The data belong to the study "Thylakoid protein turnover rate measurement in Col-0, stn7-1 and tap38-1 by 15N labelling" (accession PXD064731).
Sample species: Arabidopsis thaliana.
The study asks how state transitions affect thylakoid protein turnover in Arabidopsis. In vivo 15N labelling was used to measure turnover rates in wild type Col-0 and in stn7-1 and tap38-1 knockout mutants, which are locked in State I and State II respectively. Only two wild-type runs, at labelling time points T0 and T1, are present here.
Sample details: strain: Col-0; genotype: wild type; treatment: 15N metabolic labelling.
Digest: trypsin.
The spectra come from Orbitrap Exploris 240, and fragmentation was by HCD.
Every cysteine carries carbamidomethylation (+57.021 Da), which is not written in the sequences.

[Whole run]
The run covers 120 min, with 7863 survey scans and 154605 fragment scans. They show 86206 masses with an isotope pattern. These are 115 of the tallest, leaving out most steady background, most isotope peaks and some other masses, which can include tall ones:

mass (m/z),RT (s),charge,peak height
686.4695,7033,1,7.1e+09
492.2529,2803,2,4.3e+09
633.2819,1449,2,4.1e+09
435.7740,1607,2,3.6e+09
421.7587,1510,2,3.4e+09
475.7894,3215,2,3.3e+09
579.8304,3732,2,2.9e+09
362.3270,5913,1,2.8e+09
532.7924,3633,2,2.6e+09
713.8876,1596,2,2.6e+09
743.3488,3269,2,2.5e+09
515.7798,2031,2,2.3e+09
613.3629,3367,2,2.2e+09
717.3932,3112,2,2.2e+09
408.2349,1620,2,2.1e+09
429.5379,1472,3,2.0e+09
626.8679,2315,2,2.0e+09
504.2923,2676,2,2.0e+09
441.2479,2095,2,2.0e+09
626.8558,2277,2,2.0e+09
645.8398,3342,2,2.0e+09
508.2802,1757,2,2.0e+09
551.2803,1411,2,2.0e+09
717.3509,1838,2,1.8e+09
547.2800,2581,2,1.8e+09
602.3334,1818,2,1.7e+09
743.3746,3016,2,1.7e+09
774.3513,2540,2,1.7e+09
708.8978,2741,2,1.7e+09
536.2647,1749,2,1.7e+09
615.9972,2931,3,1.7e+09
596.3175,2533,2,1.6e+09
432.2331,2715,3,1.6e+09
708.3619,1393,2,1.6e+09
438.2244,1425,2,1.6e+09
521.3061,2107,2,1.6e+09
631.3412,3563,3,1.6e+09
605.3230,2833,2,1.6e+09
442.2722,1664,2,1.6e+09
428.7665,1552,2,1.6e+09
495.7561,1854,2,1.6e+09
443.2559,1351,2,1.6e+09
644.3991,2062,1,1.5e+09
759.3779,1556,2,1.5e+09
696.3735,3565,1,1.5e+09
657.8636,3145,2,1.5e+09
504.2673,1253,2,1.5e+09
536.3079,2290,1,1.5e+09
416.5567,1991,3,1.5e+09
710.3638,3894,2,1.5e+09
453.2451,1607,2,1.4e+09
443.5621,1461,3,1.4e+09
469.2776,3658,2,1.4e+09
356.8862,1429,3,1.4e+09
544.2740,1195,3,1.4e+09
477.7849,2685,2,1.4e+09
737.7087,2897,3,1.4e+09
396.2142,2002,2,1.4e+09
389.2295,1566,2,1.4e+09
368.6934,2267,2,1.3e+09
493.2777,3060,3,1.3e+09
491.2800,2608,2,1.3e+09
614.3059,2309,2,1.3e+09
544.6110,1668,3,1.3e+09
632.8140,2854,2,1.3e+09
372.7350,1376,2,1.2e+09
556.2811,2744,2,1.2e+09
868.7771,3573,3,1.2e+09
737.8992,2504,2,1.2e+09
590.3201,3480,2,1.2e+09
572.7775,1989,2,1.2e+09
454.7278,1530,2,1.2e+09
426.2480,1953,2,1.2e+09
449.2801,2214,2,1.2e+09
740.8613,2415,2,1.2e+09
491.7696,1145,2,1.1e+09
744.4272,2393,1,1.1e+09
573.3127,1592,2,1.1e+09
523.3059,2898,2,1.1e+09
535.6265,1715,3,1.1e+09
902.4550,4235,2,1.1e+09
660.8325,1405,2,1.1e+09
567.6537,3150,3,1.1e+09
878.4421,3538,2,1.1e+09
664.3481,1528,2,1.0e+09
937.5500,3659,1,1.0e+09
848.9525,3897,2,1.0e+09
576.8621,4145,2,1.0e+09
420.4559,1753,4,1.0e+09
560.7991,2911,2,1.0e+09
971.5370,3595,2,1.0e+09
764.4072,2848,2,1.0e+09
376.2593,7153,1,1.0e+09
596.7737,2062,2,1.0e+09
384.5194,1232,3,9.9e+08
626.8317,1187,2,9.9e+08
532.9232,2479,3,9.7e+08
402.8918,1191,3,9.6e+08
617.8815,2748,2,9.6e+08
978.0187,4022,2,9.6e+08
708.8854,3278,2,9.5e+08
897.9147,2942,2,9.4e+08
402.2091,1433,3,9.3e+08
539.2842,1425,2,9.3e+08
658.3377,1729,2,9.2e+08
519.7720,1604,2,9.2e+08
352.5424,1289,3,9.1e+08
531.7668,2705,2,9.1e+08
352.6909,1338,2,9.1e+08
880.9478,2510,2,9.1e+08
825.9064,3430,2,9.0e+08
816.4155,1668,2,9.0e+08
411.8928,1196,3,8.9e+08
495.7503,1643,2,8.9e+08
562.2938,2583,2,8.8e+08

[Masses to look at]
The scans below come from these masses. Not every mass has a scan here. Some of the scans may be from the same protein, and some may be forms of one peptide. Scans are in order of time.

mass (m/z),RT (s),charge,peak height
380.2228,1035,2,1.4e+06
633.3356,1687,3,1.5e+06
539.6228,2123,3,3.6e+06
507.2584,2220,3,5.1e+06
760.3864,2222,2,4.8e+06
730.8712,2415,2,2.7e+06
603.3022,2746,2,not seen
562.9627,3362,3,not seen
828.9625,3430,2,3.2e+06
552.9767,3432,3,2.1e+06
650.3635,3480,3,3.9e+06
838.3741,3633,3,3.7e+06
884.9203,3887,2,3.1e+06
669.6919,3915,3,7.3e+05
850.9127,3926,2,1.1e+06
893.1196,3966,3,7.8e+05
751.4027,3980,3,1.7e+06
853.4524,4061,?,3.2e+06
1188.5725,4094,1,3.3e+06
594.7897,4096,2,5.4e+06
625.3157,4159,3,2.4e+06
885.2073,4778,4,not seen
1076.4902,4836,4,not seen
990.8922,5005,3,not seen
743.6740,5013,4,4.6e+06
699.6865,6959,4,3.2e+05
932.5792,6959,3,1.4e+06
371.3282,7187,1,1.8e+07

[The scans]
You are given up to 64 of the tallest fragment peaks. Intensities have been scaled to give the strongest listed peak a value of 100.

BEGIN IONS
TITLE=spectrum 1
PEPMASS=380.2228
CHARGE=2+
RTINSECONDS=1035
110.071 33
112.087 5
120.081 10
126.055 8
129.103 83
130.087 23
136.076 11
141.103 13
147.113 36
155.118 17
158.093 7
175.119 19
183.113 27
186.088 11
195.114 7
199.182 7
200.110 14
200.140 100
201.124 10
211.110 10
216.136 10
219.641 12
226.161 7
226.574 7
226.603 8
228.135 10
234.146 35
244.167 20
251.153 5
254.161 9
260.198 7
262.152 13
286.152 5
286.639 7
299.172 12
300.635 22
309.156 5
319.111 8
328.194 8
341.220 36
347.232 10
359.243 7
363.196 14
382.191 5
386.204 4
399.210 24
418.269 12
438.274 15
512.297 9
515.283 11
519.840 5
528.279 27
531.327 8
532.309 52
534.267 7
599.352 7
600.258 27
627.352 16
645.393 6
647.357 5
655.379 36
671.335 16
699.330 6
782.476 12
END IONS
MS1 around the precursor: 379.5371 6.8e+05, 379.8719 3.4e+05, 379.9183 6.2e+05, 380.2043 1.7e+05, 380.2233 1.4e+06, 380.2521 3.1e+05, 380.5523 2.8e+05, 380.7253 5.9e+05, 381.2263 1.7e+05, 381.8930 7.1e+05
Rank 1: NINALSK (99%)
Peak annotations: 129.103 y1-H2O, 130.087 y1-NH3, 147.113 y1, 200.140 a2, 201.124 y4-NH3++, 211.110 b2-NH3, 216.136 y2-H2O, 228.135 b2, 234.146 y2, 299.172 INA internal, 347.232 y3, 386.204 NALS internal, 418.269 y4, 515.283 y5-NH3, 532.309 y5, 645.393 y6

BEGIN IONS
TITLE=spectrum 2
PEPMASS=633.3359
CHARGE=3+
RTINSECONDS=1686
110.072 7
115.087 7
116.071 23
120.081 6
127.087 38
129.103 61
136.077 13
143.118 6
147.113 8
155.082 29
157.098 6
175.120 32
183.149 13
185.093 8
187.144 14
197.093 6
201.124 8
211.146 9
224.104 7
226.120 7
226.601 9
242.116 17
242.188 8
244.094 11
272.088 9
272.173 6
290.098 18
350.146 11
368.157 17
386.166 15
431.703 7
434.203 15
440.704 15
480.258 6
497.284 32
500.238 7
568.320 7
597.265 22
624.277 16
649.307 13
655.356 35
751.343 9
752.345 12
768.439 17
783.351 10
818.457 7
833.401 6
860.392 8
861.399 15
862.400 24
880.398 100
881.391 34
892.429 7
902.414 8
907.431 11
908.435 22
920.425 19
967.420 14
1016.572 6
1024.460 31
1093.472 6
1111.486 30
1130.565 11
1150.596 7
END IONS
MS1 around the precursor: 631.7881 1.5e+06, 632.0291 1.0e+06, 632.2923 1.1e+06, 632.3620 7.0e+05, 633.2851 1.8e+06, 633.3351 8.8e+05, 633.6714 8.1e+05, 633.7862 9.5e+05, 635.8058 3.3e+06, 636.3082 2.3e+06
Rank 1: RNAYGSPSSPLLSAPPQR (99%)
Peak annotations: 175.120 y1, 480.258 y4-NH3, 497.284 y4, 500.238 b10-H2O++, 568.320 y5, 649.307 b6, 655.356 y6, 768.439 y7, 833.401 b8, 892.429 a9, 902.414 b9-H2O, 920.425 b9, 1130.565 b11
Apparently also in the isolation window: GPSGSPWYGSDR (2+), giving 155.082 b2, 242.116 b3, 386.166 b5, 434.203 y4, 597.265 y5, 880.398 y7, 1111.486 y10

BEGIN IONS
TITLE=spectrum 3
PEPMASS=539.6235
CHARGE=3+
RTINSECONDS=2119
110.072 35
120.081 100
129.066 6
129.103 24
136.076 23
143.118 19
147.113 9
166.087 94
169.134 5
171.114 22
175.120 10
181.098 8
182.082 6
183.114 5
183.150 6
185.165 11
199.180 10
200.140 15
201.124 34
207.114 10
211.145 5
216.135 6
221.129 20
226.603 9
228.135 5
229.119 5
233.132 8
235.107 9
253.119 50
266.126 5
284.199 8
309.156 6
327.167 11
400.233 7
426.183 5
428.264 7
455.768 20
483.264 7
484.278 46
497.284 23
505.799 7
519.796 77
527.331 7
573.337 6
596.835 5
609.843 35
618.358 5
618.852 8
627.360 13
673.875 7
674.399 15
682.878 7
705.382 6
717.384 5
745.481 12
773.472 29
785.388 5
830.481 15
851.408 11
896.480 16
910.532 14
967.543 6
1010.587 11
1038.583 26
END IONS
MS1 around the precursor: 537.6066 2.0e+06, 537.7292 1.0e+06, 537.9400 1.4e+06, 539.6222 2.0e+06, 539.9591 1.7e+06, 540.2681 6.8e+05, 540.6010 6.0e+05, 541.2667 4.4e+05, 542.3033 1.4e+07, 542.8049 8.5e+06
Rank 1: RGTIVFVHGAPTQSF (99%)
Peak annotations: 110.072 imm H, 120.081 imm F, 129.066 GA internal, 166.087 y1, 235.107 y2-H2O, 253.119 y2, 266.126 HGA internal, 309.156 PTQ-H2O internal, 327.167 PTQ internal, 428.264 b4, 455.768 b8++, 484.278 b9++, 519.796 b10++, 527.331 b5, 609.843 b12-H2O++, 618.852 b12++, 673.875 b13-H2O++, 674.399 b6, 682.878 b13++, 717.384 b14-H2O++, 773.472 b7, 910.532 b8, 967.543 b9, 1010.587 a10, 1038.583 b10

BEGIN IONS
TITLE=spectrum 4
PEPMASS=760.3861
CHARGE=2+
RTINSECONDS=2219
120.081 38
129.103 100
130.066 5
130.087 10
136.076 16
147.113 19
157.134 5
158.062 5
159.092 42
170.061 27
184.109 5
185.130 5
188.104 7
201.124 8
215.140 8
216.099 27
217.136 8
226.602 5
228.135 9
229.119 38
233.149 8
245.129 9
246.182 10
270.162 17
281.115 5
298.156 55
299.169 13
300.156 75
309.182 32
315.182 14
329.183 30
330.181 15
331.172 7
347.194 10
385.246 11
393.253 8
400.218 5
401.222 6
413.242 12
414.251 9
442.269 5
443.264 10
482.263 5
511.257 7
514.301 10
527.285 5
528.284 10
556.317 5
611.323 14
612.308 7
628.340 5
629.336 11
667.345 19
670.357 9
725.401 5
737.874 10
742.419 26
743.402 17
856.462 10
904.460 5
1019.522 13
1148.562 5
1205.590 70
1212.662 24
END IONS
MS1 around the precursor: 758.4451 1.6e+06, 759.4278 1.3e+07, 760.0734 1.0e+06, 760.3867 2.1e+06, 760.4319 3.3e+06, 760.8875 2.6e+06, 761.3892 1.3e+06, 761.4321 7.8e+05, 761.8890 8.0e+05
Rank 1: WKGEYSVNYFVK (99%)
Peak annotations: 120.081 imm F, 129.103 y1-H2O, 130.087 y1-NH3, 136.076 imm Y, 147.113 y1, 159.092 imm W, 246.182 y2, 298.156 b2-NH3, 315.182 b2, 393.253 y3, 556.317 y4, 667.345 y11++, 670.357 y5, 856.462 y7, 1019.522 y8, 1148.562 y9, 1205.590 y10

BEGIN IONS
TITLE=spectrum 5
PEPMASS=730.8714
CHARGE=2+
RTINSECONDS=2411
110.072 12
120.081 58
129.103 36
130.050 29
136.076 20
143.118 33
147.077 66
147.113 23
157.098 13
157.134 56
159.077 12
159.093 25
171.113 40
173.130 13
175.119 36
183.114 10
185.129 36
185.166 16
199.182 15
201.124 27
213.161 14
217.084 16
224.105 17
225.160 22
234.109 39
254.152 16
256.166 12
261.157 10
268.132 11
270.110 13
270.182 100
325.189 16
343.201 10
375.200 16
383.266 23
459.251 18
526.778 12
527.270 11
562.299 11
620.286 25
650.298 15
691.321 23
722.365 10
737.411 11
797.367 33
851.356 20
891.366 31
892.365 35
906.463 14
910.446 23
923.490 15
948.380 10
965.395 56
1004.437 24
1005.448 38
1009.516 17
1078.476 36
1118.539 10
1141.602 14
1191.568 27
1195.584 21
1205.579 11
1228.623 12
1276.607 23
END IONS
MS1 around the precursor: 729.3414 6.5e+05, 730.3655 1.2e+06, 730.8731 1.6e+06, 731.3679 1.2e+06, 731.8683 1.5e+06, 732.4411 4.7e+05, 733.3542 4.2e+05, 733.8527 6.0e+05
Rank 1: GLVLLNCAGGMNNK (99%)
Peak annotations: 129.103 y1-H2O, 143.118 a2, 147.113 y1, 171.113 b2, 261.157 y2, 270.182 b3, 375.200 y3, 383.266 b4, 620.286 y6, 691.321 y7, 722.365 precursor-NH3++, 851.356 y8, 965.395 y9, 1078.476 y10, 1191.568 y11

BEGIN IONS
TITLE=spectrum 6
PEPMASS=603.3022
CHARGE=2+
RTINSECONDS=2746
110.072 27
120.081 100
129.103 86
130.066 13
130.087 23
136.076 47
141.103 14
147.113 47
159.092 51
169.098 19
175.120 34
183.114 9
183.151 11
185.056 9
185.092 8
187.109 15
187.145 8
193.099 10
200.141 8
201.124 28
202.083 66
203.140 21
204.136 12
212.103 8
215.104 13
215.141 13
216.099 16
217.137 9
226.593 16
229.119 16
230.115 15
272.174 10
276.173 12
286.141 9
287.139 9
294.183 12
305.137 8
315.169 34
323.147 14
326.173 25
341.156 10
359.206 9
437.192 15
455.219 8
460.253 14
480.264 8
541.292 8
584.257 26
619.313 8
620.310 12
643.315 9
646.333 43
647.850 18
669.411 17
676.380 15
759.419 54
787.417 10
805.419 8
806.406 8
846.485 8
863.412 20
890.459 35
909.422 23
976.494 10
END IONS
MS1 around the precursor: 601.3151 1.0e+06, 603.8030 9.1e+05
Rank 1: QTIGWTDWAK (90%)
Peak annotations: 129.103 y1-H2O, 130.087 y1-NH3, 147.113 y1, 159.092 imm W, 200.141 y2-H2O, 201.124 y2-NH3, 212.103 b2-H2O, 230.115 b2, 326.173 b3-NH3, 620.310 y5, 863.412 y7, 976.494 y8

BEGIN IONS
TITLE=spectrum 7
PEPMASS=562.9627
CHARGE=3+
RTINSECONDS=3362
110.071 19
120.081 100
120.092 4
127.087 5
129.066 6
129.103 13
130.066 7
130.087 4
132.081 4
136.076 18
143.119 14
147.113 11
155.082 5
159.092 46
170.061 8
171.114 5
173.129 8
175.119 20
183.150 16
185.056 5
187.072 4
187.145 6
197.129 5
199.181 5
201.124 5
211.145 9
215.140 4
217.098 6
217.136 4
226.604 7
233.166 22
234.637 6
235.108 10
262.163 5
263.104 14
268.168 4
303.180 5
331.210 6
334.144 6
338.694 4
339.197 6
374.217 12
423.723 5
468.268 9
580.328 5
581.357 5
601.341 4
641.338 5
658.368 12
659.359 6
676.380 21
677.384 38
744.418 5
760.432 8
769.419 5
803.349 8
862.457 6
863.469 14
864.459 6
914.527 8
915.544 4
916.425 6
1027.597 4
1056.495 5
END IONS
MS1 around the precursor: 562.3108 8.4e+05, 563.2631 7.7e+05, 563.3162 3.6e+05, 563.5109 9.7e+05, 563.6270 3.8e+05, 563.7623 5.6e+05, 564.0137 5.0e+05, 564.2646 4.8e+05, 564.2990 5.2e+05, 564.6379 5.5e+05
Rank 1: YIHMEEILGNIAGAR (99%)
Peak annotations: 110.071 imm H, 136.076 imm Y, 175.119 y1, 303.180 y3, 374.217 y4, 601.341 y6, 641.338 y7-NH3, 658.368 y7, 803.349 b6, 916.425 b7

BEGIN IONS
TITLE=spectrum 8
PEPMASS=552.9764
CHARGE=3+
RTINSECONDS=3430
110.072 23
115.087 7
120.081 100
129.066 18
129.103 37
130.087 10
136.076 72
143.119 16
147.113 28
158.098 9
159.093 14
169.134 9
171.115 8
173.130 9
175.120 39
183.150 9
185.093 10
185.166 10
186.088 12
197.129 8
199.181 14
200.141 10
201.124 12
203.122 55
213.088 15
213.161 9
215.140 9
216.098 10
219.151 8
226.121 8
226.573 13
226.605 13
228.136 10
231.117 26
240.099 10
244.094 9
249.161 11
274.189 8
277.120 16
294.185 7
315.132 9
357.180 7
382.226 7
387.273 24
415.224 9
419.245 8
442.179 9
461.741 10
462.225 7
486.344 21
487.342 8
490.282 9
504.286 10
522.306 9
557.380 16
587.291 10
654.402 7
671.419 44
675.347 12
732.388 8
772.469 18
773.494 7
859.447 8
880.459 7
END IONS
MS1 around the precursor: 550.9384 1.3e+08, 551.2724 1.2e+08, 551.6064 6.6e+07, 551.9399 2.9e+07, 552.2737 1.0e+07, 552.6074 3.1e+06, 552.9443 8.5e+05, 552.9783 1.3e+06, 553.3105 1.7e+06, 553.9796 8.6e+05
Rank 1: MVLNEANLTNAVLVR (99%)
Peak annotations: 175.120 y1, 203.122 a2, 231.117 b2, 274.189 y2, 315.132 NEA internal, 357.180 LNE internal, 387.273 y3, 486.344 y4, 557.380 y5, 587.291 b5, 654.402 y6-NH3, 671.419 y6, 772.469 y7

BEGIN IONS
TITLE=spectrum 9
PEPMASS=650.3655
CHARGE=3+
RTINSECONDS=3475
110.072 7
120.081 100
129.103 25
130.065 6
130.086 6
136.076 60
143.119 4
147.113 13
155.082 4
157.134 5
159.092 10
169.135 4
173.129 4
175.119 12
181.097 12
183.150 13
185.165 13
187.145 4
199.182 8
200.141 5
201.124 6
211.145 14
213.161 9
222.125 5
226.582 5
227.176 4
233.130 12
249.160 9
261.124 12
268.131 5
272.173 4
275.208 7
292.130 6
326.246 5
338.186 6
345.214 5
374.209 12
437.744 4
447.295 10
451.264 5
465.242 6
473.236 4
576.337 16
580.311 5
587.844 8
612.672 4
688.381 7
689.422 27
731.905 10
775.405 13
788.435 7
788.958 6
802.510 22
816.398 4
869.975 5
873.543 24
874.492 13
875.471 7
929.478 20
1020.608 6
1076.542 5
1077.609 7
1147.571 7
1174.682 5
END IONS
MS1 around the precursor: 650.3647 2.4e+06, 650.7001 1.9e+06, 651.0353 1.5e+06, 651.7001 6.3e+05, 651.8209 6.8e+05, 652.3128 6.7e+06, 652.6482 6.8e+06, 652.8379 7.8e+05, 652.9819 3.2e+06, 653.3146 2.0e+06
Rank 1: LPYLSSGGPGFALLETAKK (99%)
Peak annotations: 120.081 imm F, 129.103 y1-H2O, 130.086 y1-NH3, 136.076 imm Y, 147.113 y1, 155.082 GP internal, 173.129 LS-CO internal, 183.150 a2, 199.182 LL-CO internal, 200.141 AK internal, 201.124 LS internal, 211.145 b2, 227.176 LL internal, 233.130 PY-CO internal, 261.124 PY internal, 275.208 y2, 345.214 y6++, 374.209 b3, 447.295 y4, 576.337 y5, 587.844 y11++, 612.672 y18+++, 688.381 y14++, 689.422 y6, 731.905 y15++, 775.405 b8, 788.435 y16++, 802.510 y7, 869.975 y17++, 873.543 y8, 929.478 b10, 1020.608 y9, 1076.542 b11, 1147.571 b12, 1174.682 y11

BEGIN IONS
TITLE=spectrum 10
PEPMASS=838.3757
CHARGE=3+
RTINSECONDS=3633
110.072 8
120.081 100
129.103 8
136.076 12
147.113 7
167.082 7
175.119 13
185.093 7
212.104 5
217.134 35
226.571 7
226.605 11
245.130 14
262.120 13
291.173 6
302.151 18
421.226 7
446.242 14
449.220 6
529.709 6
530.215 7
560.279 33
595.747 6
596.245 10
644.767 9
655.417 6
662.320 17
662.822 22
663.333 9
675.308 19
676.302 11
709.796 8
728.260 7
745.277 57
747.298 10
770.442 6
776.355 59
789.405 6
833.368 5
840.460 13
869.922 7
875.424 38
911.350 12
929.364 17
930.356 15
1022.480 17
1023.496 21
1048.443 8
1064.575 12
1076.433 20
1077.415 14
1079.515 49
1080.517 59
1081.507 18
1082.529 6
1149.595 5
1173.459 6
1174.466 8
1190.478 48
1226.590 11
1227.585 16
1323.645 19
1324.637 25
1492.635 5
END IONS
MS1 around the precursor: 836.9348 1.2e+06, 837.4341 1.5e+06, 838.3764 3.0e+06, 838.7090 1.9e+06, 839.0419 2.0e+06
Rank 1: NDRDEDPSFNPFGFVTDNPSSR (99%)
Peak annotations: 120.081 imm F, 167.082 PS-H2O internal, 175.119 y1, 185.093 PS internal, 212.104 NP internal, 217.134 PF-CO internal, 245.130 PF internal, 262.120 FN internal, 302.151 PFG internal, 446.242 y4, 449.220 PFGF internal, 529.709 b9-H2O++, 530.215 b9-NH3++, 560.279 y5, 595.747 b10++, 662.320 y12++, 662.822 y12++ M+1, 675.308 y6, 728.260 b6-NH3, 745.277 b6, 776.355 y7, 875.424 y8, 911.350 b8-H2O, 929.364 b8, 1022.480 y9, 1048.443 a9, 1076.433 b9, 1079.515 y10, 1080.517 y10 M+1, 1173.459 b10-NH3, 1190.478 b10, 1226.590 y11, 1227.585 y11 M+1, 1323.645 y12

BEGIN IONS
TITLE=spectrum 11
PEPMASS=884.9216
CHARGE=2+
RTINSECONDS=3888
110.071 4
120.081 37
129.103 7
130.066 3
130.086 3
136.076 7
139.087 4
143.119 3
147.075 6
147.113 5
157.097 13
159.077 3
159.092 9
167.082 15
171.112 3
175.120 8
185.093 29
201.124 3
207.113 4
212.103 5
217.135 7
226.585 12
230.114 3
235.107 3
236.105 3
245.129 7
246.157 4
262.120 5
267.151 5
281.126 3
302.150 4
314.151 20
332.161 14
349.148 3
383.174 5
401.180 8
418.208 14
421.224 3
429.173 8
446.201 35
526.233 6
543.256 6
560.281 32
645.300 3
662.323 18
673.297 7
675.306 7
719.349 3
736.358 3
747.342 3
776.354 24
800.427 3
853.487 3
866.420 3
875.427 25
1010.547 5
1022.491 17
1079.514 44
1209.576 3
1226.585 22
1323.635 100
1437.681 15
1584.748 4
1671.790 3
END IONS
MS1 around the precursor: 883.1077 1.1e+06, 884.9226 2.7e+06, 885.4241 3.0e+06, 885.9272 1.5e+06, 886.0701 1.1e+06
Relative to scan 10, this peptide measures about 744.28 Da lighter. The peaks in common include scan 10's y6, y7, y8, y9, y10, y11, y12 and y12++. Moved by the same mass: scan 10's b8 to 185.093 (b2 here), b9 to 332.161 (b3 here), b10 to 446.201 (b4 here).
Rank 1: PSFNPFGFVTDNPSSR (99%)
Peak annotations: 120.081 imm F, 157.097 a2, 167.082 b2-H2O, 175.120 y1, 185.093 b2, 201.124 VT internal, 207.113 SF-CO internal, 212.103 NP internal, 217.135 PF-CO internal, 235.107 SF internal, 245.129 PF internal, 262.120 FN internal, 302.150 PFG internal, 314.151 b3-H2O, 332.161 b3, 418.208 a4, 429.173 b4-NH3, 446.201 b4, 526.233 b5-NH3, 543.256 b5, 560.281 y5, 662.323 y12++, 673.297 b6-NH3, 675.306 y6, 719.349 y13++, 747.342 b7, 776.354 y7, 875.427 y8, 1022.491 y9, 1079.514 y10, 1226.585 y11, 1323.635 y12, 1437.681 y13, 1584.748 y14, 1671.790 y15

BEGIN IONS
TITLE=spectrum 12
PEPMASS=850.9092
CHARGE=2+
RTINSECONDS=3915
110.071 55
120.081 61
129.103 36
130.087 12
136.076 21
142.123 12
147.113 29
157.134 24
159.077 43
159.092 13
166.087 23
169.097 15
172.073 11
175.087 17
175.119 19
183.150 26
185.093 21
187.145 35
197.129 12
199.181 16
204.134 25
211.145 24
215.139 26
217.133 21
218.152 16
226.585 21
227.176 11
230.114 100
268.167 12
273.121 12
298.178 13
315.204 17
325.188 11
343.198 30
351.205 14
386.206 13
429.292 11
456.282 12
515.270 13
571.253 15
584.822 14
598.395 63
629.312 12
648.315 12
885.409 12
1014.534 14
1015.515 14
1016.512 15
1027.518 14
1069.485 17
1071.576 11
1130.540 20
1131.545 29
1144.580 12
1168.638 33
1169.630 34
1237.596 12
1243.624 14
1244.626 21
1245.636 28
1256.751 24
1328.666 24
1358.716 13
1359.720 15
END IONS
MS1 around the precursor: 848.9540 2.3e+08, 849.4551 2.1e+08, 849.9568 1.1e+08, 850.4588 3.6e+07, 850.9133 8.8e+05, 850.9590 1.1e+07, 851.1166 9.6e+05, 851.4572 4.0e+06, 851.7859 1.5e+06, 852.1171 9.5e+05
Rank 1: ASGGIDSDRTLGYMTR isolated at M+1 (45%); alternatively none of these (55%)
Peak annotations: 136.076 imm Y, 159.077 b2, 175.119 y1, 273.121 b4, 386.206 b5, 1130.540 b12, 1131.545 b12 M+1

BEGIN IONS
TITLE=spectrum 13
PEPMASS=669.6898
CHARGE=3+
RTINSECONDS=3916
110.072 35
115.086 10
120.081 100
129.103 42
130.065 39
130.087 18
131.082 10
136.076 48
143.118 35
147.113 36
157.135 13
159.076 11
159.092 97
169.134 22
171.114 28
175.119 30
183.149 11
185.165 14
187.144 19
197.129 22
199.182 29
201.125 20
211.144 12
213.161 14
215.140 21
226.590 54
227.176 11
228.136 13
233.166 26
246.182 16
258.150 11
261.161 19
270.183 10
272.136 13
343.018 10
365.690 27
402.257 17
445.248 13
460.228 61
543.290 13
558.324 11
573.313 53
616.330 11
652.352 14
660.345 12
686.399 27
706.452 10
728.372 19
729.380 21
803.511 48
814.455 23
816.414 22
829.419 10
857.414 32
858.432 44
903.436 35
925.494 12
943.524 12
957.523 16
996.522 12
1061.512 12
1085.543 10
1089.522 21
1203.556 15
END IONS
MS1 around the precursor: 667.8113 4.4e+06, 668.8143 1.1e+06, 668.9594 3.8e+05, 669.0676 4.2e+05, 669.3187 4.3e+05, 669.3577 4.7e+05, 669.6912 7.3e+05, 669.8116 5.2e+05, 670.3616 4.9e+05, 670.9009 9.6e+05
Rank 1: VAYRPNDSWNPFSLIVK isolated at M+1 (95%)
Peak annotations: 120.081 imm F, 129.103 y1-H2O, 130.087 y1-NH3, 136.076 imm Y, 143.118 a2, 147.113 y1, 159.092 imm W, 171.114 b2, 246.182 y2, 402.257 y7++, 445.248 PFSL internal, 706.452 y6, 803.511 y7, 816.414 b7, 903.436 b8, 1089.522 b9, 1203.556 b10

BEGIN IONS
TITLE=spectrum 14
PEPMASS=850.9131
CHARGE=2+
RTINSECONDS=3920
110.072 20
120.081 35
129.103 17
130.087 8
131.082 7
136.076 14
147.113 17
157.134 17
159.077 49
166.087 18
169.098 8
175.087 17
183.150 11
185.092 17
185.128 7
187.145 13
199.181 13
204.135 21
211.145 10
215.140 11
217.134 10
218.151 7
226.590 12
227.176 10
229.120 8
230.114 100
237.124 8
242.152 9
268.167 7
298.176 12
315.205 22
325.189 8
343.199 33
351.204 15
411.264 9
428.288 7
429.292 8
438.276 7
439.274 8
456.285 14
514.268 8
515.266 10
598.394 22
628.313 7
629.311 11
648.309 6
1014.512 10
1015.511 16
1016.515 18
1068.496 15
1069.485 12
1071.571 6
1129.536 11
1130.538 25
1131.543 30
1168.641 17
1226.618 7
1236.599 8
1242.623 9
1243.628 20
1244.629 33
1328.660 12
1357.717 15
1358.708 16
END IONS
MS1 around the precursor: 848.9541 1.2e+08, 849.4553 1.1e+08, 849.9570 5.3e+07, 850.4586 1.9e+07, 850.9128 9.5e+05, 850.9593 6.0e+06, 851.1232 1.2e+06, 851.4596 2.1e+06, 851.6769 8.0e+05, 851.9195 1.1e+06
Rank 1: ASGGIDSDRTLGYMTR isolated at M+1 (20%); alternatively DLSWCNFLVVDFGK isolated at M+1 (15%); alternatively none of these (65%)
More than one sequence is compatible with the scan.
Peak annotations for the leading candidate: 131.082 a2, 136.076 imm Y, 159.077 b2, 1130.538 b12, 1131.543 b12 M+1

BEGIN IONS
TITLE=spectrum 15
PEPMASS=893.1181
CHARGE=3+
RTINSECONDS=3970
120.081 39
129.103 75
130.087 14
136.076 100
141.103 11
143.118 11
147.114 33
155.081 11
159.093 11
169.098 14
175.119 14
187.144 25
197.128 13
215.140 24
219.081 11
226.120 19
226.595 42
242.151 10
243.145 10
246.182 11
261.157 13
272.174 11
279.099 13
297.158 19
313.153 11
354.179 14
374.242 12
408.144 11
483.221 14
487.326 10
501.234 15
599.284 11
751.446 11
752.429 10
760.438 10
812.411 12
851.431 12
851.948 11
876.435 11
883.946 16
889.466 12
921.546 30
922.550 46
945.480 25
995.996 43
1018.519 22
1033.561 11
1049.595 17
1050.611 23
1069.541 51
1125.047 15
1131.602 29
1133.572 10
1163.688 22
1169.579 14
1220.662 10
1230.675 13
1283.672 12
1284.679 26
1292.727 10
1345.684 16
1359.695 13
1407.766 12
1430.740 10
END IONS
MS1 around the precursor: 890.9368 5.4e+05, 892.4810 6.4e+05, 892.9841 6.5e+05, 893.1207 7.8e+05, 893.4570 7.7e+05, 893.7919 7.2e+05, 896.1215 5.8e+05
Rank 1: VSGPAQFTTSGDVAEVIEELRTENK (99%)
Peak annotations: 120.081 imm F, 129.103 y1-H2O, 130.087 y1-NH3, 147.114 y1, 169.098 b2-H2O, 226.120 b3-H2O, 243.145 y2-H2O, 261.157 y2, 297.158 PAQ internal, 313.153 SGPA internal, 354.179 GPAQ internal, 760.438 y6, 851.431 y15++, 889.466 y7, 945.480 y17++, 995.996 y18++, 1018.519 y8, 1069.541 y19++, 1125.047 y20-NH3++, 1131.602 y9, 1133.572 y20++, 1230.675 y10, 1359.695 y11, 1430.740 y12

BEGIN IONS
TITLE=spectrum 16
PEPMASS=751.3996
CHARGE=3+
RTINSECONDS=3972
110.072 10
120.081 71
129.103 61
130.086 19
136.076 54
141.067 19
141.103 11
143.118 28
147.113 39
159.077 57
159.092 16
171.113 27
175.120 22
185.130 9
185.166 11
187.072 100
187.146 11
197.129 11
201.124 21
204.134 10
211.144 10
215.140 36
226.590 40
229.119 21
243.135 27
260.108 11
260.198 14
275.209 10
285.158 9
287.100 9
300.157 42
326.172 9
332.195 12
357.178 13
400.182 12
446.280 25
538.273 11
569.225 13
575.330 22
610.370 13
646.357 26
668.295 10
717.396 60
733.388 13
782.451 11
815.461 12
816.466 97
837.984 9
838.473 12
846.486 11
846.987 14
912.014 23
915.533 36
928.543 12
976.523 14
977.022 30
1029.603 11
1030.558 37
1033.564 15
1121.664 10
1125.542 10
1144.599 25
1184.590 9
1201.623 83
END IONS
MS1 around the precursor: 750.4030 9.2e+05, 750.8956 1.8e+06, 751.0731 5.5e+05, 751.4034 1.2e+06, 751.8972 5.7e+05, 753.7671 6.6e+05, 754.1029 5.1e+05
Rank 1: ADLEMQ(+0.98)IESLKEELAYLKK (45%); alternatively ADLEMQIESLKEELAYLKK isolated at M+1 (25%); alternatively none of these (30%)
A deamidated peptide is hard to tell from a heavier isotope of the unmodified one.
Peak annotations for the leading candidate: 129.103 y1-H2O, 130.086 y1-NH3, 136.076 imm Y, 147.113 y1, 159.077 a2, 187.072 b2, 275.209 y2, 300.157 b3, 717.396 y12-NH3++, 782.451 y13++, 838.473 y14-NH3++, 846.987 y14++, 977.022 y16++, 1033.564 y17++, 1121.664 y9

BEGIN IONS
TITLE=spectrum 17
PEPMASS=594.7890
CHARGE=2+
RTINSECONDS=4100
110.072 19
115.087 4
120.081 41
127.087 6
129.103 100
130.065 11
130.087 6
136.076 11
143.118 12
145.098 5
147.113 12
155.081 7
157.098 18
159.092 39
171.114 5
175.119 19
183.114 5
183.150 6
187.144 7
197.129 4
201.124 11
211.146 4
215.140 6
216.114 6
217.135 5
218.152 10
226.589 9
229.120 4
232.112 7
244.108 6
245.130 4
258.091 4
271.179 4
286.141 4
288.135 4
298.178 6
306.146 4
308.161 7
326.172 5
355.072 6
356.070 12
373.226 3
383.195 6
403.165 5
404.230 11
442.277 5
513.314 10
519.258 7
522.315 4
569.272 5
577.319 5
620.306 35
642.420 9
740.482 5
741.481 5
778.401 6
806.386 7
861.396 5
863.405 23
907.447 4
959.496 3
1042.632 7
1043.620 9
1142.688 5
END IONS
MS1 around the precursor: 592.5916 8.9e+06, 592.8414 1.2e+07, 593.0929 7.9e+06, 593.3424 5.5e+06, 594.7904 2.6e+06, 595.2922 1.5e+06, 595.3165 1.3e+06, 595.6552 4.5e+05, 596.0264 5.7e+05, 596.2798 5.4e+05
Compared with scan 6, the neutral mass is about 17.03 Da lighter. Shared peaks include scan 6's y1, y5 and y7.
Rank 1: (-17.03)-QTIGWTDWAK (99%)
Peak annotations: 129.103 y1-H2O, 130.087 y1-NH3, 147.113 y1, 159.092 imm W, 201.124 y2-NH3, 218.152 y2, 298.178 a3, 308.161 b3-H2O, 326.172 b3, 383.195 b4, 403.165 WTD internal, 404.230 y3, 519.258 y4, 569.272 b5, 620.306 y5, 806.386 y6, 863.405 y7

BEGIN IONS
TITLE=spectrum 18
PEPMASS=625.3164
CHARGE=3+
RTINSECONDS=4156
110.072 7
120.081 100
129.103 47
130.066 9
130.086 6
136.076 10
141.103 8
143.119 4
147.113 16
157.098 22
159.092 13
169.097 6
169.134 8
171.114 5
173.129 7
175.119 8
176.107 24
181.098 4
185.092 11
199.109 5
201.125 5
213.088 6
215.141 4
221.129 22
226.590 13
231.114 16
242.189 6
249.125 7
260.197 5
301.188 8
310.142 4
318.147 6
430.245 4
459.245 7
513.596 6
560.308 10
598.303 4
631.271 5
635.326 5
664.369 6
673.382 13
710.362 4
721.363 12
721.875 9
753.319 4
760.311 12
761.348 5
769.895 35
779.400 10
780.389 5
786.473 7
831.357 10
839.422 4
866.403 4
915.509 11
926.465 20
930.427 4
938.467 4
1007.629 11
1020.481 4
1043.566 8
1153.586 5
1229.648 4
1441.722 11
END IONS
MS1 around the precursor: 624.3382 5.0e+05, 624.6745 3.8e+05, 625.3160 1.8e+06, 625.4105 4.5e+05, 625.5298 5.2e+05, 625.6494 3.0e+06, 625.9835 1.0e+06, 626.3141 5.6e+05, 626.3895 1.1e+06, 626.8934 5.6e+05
Rank 1: FTSPPDWQEILTHFR (99%)
Peak annotations: 110.072 imm H, 120.081 imm F, 157.098 SP-CO internal, 159.092 imm W, 175.119 y1, 185.092 SP internal, 213.088 PD internal, 215.141 LT internal, 221.129 a2, 231.114 b2-H2O, 249.125 b2, 310.142 PPD internal, 318.147 b3-H2O, 459.245 y3, 513.596 y12+++, 673.382 y5, 721.363 y11++, 753.319 PPDWQE internal, 769.895 y12++, 786.473 y6, 831.357 b7, 915.509 y7, 1043.566 y8, 1229.648 y9, 1441.722 y11

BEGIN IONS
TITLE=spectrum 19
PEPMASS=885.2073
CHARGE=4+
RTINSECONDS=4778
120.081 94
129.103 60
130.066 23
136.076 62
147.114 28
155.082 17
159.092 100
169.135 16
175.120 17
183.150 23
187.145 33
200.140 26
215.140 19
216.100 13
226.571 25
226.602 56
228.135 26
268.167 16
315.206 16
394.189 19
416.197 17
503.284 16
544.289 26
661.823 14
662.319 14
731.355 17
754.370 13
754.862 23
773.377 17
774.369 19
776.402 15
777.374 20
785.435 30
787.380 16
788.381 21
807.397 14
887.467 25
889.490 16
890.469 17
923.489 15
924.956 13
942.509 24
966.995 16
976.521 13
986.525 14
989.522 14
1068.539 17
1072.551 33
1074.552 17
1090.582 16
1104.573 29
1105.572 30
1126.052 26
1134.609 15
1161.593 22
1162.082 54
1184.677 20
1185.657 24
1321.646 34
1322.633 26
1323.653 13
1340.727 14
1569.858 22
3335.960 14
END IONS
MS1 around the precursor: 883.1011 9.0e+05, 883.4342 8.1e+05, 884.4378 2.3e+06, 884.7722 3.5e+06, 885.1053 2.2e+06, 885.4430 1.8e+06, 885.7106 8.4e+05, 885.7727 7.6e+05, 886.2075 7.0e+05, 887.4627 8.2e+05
Rank 1: KINFGDTLSQIANGFSSGSWDKPTLLAWGIADK (90%)
Peak annotations: 120.081 imm F, 129.103 y1-H2O, 147.114 y1, 159.092 imm W, 503.284 y5, 776.402 b7, 889.490 b8, 976.521 b9, 1068.539 y20++, 1104.573 b10, 1105.572 b10 M+1, 1184.677 y11

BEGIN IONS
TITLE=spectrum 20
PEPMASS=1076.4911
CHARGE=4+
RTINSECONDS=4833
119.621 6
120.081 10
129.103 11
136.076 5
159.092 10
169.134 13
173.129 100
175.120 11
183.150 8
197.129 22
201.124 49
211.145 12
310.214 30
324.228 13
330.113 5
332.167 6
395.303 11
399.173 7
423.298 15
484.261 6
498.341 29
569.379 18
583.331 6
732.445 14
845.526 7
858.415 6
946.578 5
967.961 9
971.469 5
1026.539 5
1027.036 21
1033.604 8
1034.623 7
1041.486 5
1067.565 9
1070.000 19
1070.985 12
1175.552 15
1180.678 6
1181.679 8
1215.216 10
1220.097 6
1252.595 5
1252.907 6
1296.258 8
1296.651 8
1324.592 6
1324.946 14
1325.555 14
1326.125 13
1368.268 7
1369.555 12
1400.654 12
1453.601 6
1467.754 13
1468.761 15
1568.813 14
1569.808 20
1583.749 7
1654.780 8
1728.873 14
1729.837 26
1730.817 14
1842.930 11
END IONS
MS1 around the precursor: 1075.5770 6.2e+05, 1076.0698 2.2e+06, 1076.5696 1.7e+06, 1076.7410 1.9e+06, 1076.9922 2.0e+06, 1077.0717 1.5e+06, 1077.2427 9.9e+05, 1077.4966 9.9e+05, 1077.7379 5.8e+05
Rank 1: TVMSELSDAGFHCFAPDWIGFGFSDKPQPGYGFNYTEK (60%); alternatively none of these (40%)
Peak annotations: 120.081 imm F, 129.103 y1-H2O, 136.076 imm Y, 159.092 imm W, 173.129 a2, 201.124 b2, 332.167 b3, 858.415 y7, 967.961 y17++, 1041.486 y18++, 1070.000 y19++, 1175.552 y10, 1252.595 y33+++, 1324.592 y35+++, 1368.268 y36+++, 1400.654 y12, 1730.817 y15

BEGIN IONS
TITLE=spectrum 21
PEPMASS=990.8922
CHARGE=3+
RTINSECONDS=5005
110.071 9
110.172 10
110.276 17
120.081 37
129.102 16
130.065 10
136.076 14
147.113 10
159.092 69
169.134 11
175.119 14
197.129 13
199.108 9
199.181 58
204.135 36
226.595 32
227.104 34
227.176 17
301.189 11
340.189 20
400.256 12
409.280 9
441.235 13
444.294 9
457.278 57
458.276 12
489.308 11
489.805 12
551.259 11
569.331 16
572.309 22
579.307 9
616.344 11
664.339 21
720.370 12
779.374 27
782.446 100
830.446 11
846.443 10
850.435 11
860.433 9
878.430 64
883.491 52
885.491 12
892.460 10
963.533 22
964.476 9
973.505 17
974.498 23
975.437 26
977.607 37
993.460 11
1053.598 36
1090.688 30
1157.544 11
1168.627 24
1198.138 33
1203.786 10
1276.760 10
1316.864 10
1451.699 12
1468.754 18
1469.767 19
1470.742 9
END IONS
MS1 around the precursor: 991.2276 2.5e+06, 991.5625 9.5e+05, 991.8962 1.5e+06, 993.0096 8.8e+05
Rank 1: LIPEITKPVLVLWGDQDGLTPLDGPVGK (90%)
Peak annotations: 129.102 y1-H2O, 147.113 y1, 159.092 imm W, 169.134 PV-CO internal, 197.129 PV internal, 199.108 TP internal, 199.181 a2, 204.135 y2, 227.104 PE internal, 227.176 b2, 340.189 IPE internal, 400.256 y4, 409.280 PVLV internal, 441.235 PEIT internal, 457.278 y5, 569.331 PEITK internal, 572.309 y6, 782.446 y8, 883.491 y9, 1053.598 y11, 1168.627 y12, 1203.786 b11, 1316.864 b12, 1451.699 y15-NH3

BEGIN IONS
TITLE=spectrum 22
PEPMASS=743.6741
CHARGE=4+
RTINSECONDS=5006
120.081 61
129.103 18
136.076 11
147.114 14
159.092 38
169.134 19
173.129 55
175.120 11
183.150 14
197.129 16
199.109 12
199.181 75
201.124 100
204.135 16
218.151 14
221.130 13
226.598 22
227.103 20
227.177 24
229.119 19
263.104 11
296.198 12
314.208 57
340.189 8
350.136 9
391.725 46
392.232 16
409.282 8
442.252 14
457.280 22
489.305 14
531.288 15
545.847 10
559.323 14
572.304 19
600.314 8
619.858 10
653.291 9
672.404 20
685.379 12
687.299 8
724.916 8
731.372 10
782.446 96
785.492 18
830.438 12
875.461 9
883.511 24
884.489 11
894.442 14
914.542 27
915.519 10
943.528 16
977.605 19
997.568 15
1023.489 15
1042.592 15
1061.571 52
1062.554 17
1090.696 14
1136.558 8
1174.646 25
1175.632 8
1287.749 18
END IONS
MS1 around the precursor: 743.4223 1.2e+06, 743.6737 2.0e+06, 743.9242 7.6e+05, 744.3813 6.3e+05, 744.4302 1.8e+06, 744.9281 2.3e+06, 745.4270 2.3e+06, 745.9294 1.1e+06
Rank 1: LIPEITKPVLVLWGDQDGLTPLDGPVGK isolated at M+1 (85%); alternatively none of these (15%)
Peak annotations: 129.103 y1-H2O, 147.114 y1, 159.092 imm W, 199.181 a2, 204.135 y2, 227.177 b2, 340.189 IPE internal, 391.725 y8++, 409.282 PVLV internal, 442.252 y9++, 457.280 y5, 572.304 y6, 782.446 y8, 875.461 y17-H2O++, 915.519 y26+++

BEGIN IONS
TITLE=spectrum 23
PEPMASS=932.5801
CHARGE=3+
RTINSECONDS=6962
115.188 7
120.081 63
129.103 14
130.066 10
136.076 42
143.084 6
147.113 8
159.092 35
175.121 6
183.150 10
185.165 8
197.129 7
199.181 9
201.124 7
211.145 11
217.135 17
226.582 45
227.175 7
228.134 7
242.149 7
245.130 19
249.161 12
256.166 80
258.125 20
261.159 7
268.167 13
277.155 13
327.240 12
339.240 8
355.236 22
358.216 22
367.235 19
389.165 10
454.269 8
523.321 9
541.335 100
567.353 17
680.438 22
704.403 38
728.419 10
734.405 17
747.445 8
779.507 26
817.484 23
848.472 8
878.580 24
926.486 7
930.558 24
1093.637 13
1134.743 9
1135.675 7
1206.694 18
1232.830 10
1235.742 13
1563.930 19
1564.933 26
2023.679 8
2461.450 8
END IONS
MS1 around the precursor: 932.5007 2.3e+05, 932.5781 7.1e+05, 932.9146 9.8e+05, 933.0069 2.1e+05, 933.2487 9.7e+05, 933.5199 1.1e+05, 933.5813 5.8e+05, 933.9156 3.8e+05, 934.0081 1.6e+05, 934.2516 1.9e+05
Rank 1: AAIVPGLVSLIVVPFLLYLIYPPTVK (90%)
Peak annotations: 120.081 imm F, 129.103 y1-H2O, 136.076 imm Y, 143.084 b2, 147.113 y1, 197.129 VP internal, 199.181 LI-CO internal, 201.124 SL internal, 217.135 PF-CO internal, 227.175 LI internal, 245.130 PF internal, 249.161 LY-CO internal, 256.166 b3, 261.159 FL internal, 268.167 PGL internal, 277.155 LY internal, 327.240 a4, 355.236 b4, 358.216 PFL internal, 367.235 IVPG internal, 454.269 PGLVS internal, 523.321 y5-H2O, 541.335 y5, 567.353 PGLVSL internal, 704.403 y6, 747.445 PFLLYL internal, 817.484 y7, 930.558 y8, 1093.637 y9, 1135.675 y20-NH3++, 1206.694 y10, 1563.930 y13, 1564.933 y13 M+1

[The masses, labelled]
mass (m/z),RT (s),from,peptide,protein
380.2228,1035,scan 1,NINALSK,CLD1
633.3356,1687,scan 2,RNAYGSPSSPLLSAPPQR,TL20.3
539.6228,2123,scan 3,RGTIVFVHGAPTQSF,hypothetical protein (A0A178W824)
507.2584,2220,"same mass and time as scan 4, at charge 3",WKGEYSVNYFVK,CLD1
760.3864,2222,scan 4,WKGEYSVNYFVK,CLD1
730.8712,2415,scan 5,GLVLLNCAGGMNNK,CLD1
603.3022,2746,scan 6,QTIGWTDWAK,DIT1
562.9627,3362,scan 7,YIHMEEILGNIAGAR,Cell cycle control crn (Crooked neck) protein-like (Q8GTX9)
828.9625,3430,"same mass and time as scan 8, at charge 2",MVLNEANLTNAVLVR,TL20.3
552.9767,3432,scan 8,MVLNEANLTNAVLVR,TL20.3
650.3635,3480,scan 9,LPYLSSGGPGFALLETAKK,hypothetical protein (A0A178W824)
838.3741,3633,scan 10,NDRDEDPSFNPFGFVTDNPSSR,hypothetical protein (A0A178W824)
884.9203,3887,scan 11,PSFNPFGFVTDNPSSR,hypothetical protein (A0A178W824)
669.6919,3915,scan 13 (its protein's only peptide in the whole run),VAYRPNDSWNPFSLIVK isolated at M+1,Uncharacterized protein (A0A384LI97) (rests on one peptide)
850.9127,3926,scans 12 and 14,ASGGIDSDRTLGYMTR isolated at M+1 (only a guess),"Cell cycle control crn (Crooked neck) protein-like (Q8GTX9), if the peptide is right"
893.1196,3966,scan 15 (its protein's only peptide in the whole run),VSGPAQFTTSGDVAEVIEELRTENK,Uncharacterized protein (A0A384LI97) (rests on one peptide)
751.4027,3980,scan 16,ADLEMQ(+0.98)IESLKEELAYLKK (only a guess),"KRT14 of Homo sapiens (or a close relative), a contaminant, if the peptide is right"
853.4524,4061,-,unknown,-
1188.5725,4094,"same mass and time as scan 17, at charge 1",(-17.03)-QTIGWTDWAK,DIT1
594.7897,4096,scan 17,(-17.03)-QTIGWTDWAK,DIT1
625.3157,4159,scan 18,FTSPPDWQEILTHFR,ABCE2
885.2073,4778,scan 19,KINFGDTLSQIANGFSSGSWDKPTLLAWGIADK,hypothetical protein (A0A178W824)
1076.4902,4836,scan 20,TVMSELSDAGFHCFAPDWIGFGFSDKPQPGYGFNYTEK (uncertain),"hypothetical protein (A0A178W824), if the peptide is right"
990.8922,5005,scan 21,LIPEITKPVLVLWGDQDGLTPLDGPVGK,CLD1
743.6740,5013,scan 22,LIPEITKPVLVLWGDQDGLTPLDGPVGK isolated at M+1,CLD1
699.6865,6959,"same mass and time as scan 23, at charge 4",AAIVPGLVSLIVVPFLLYLIYPPTVK,DIT1
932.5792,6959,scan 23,AAIVPGLVSLIVVPFLLYLIYPPTVK,DIT1
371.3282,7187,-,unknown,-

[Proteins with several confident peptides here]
- Scans 1, 4, 5, 21 and 22: 4 peptides of Alpha/beta-Hydrolases superfamily protein (CLD1, F4KBJ3). These scans cover residues 69-80, 109-115, 197-210 and 301-328 of its 374 residues.
- Scans 2 and 8: 2 peptides of Thylakoid lumenal protein TL20.3, chloroplastic (TL20.3, Q8H1Q1). These scans cover residues 174-188 and 245-262 of its 280 residues.
- Scans 3, 9, 10, 11 and 19: 5 peptides of hypothetical protein (At1g52510, A0A178W824). These scans cover residues 52-73, 125-139 and 284-334 of its 380 residues. Scan 20 may belong here too.
- Scans 6, 17 and 23: 2 peptides of Dicarboxylate transporter 1, chloroplastic (DIT1, Q9LXV3). These scans cover residues 295-330 of its 557 residues.
- Scans 13 and 15: 2 peptides of Uncharacterized protein (At3g57990, A0A384LI97). These scans cover residues 56-72 and 252-276 of its 367 residues.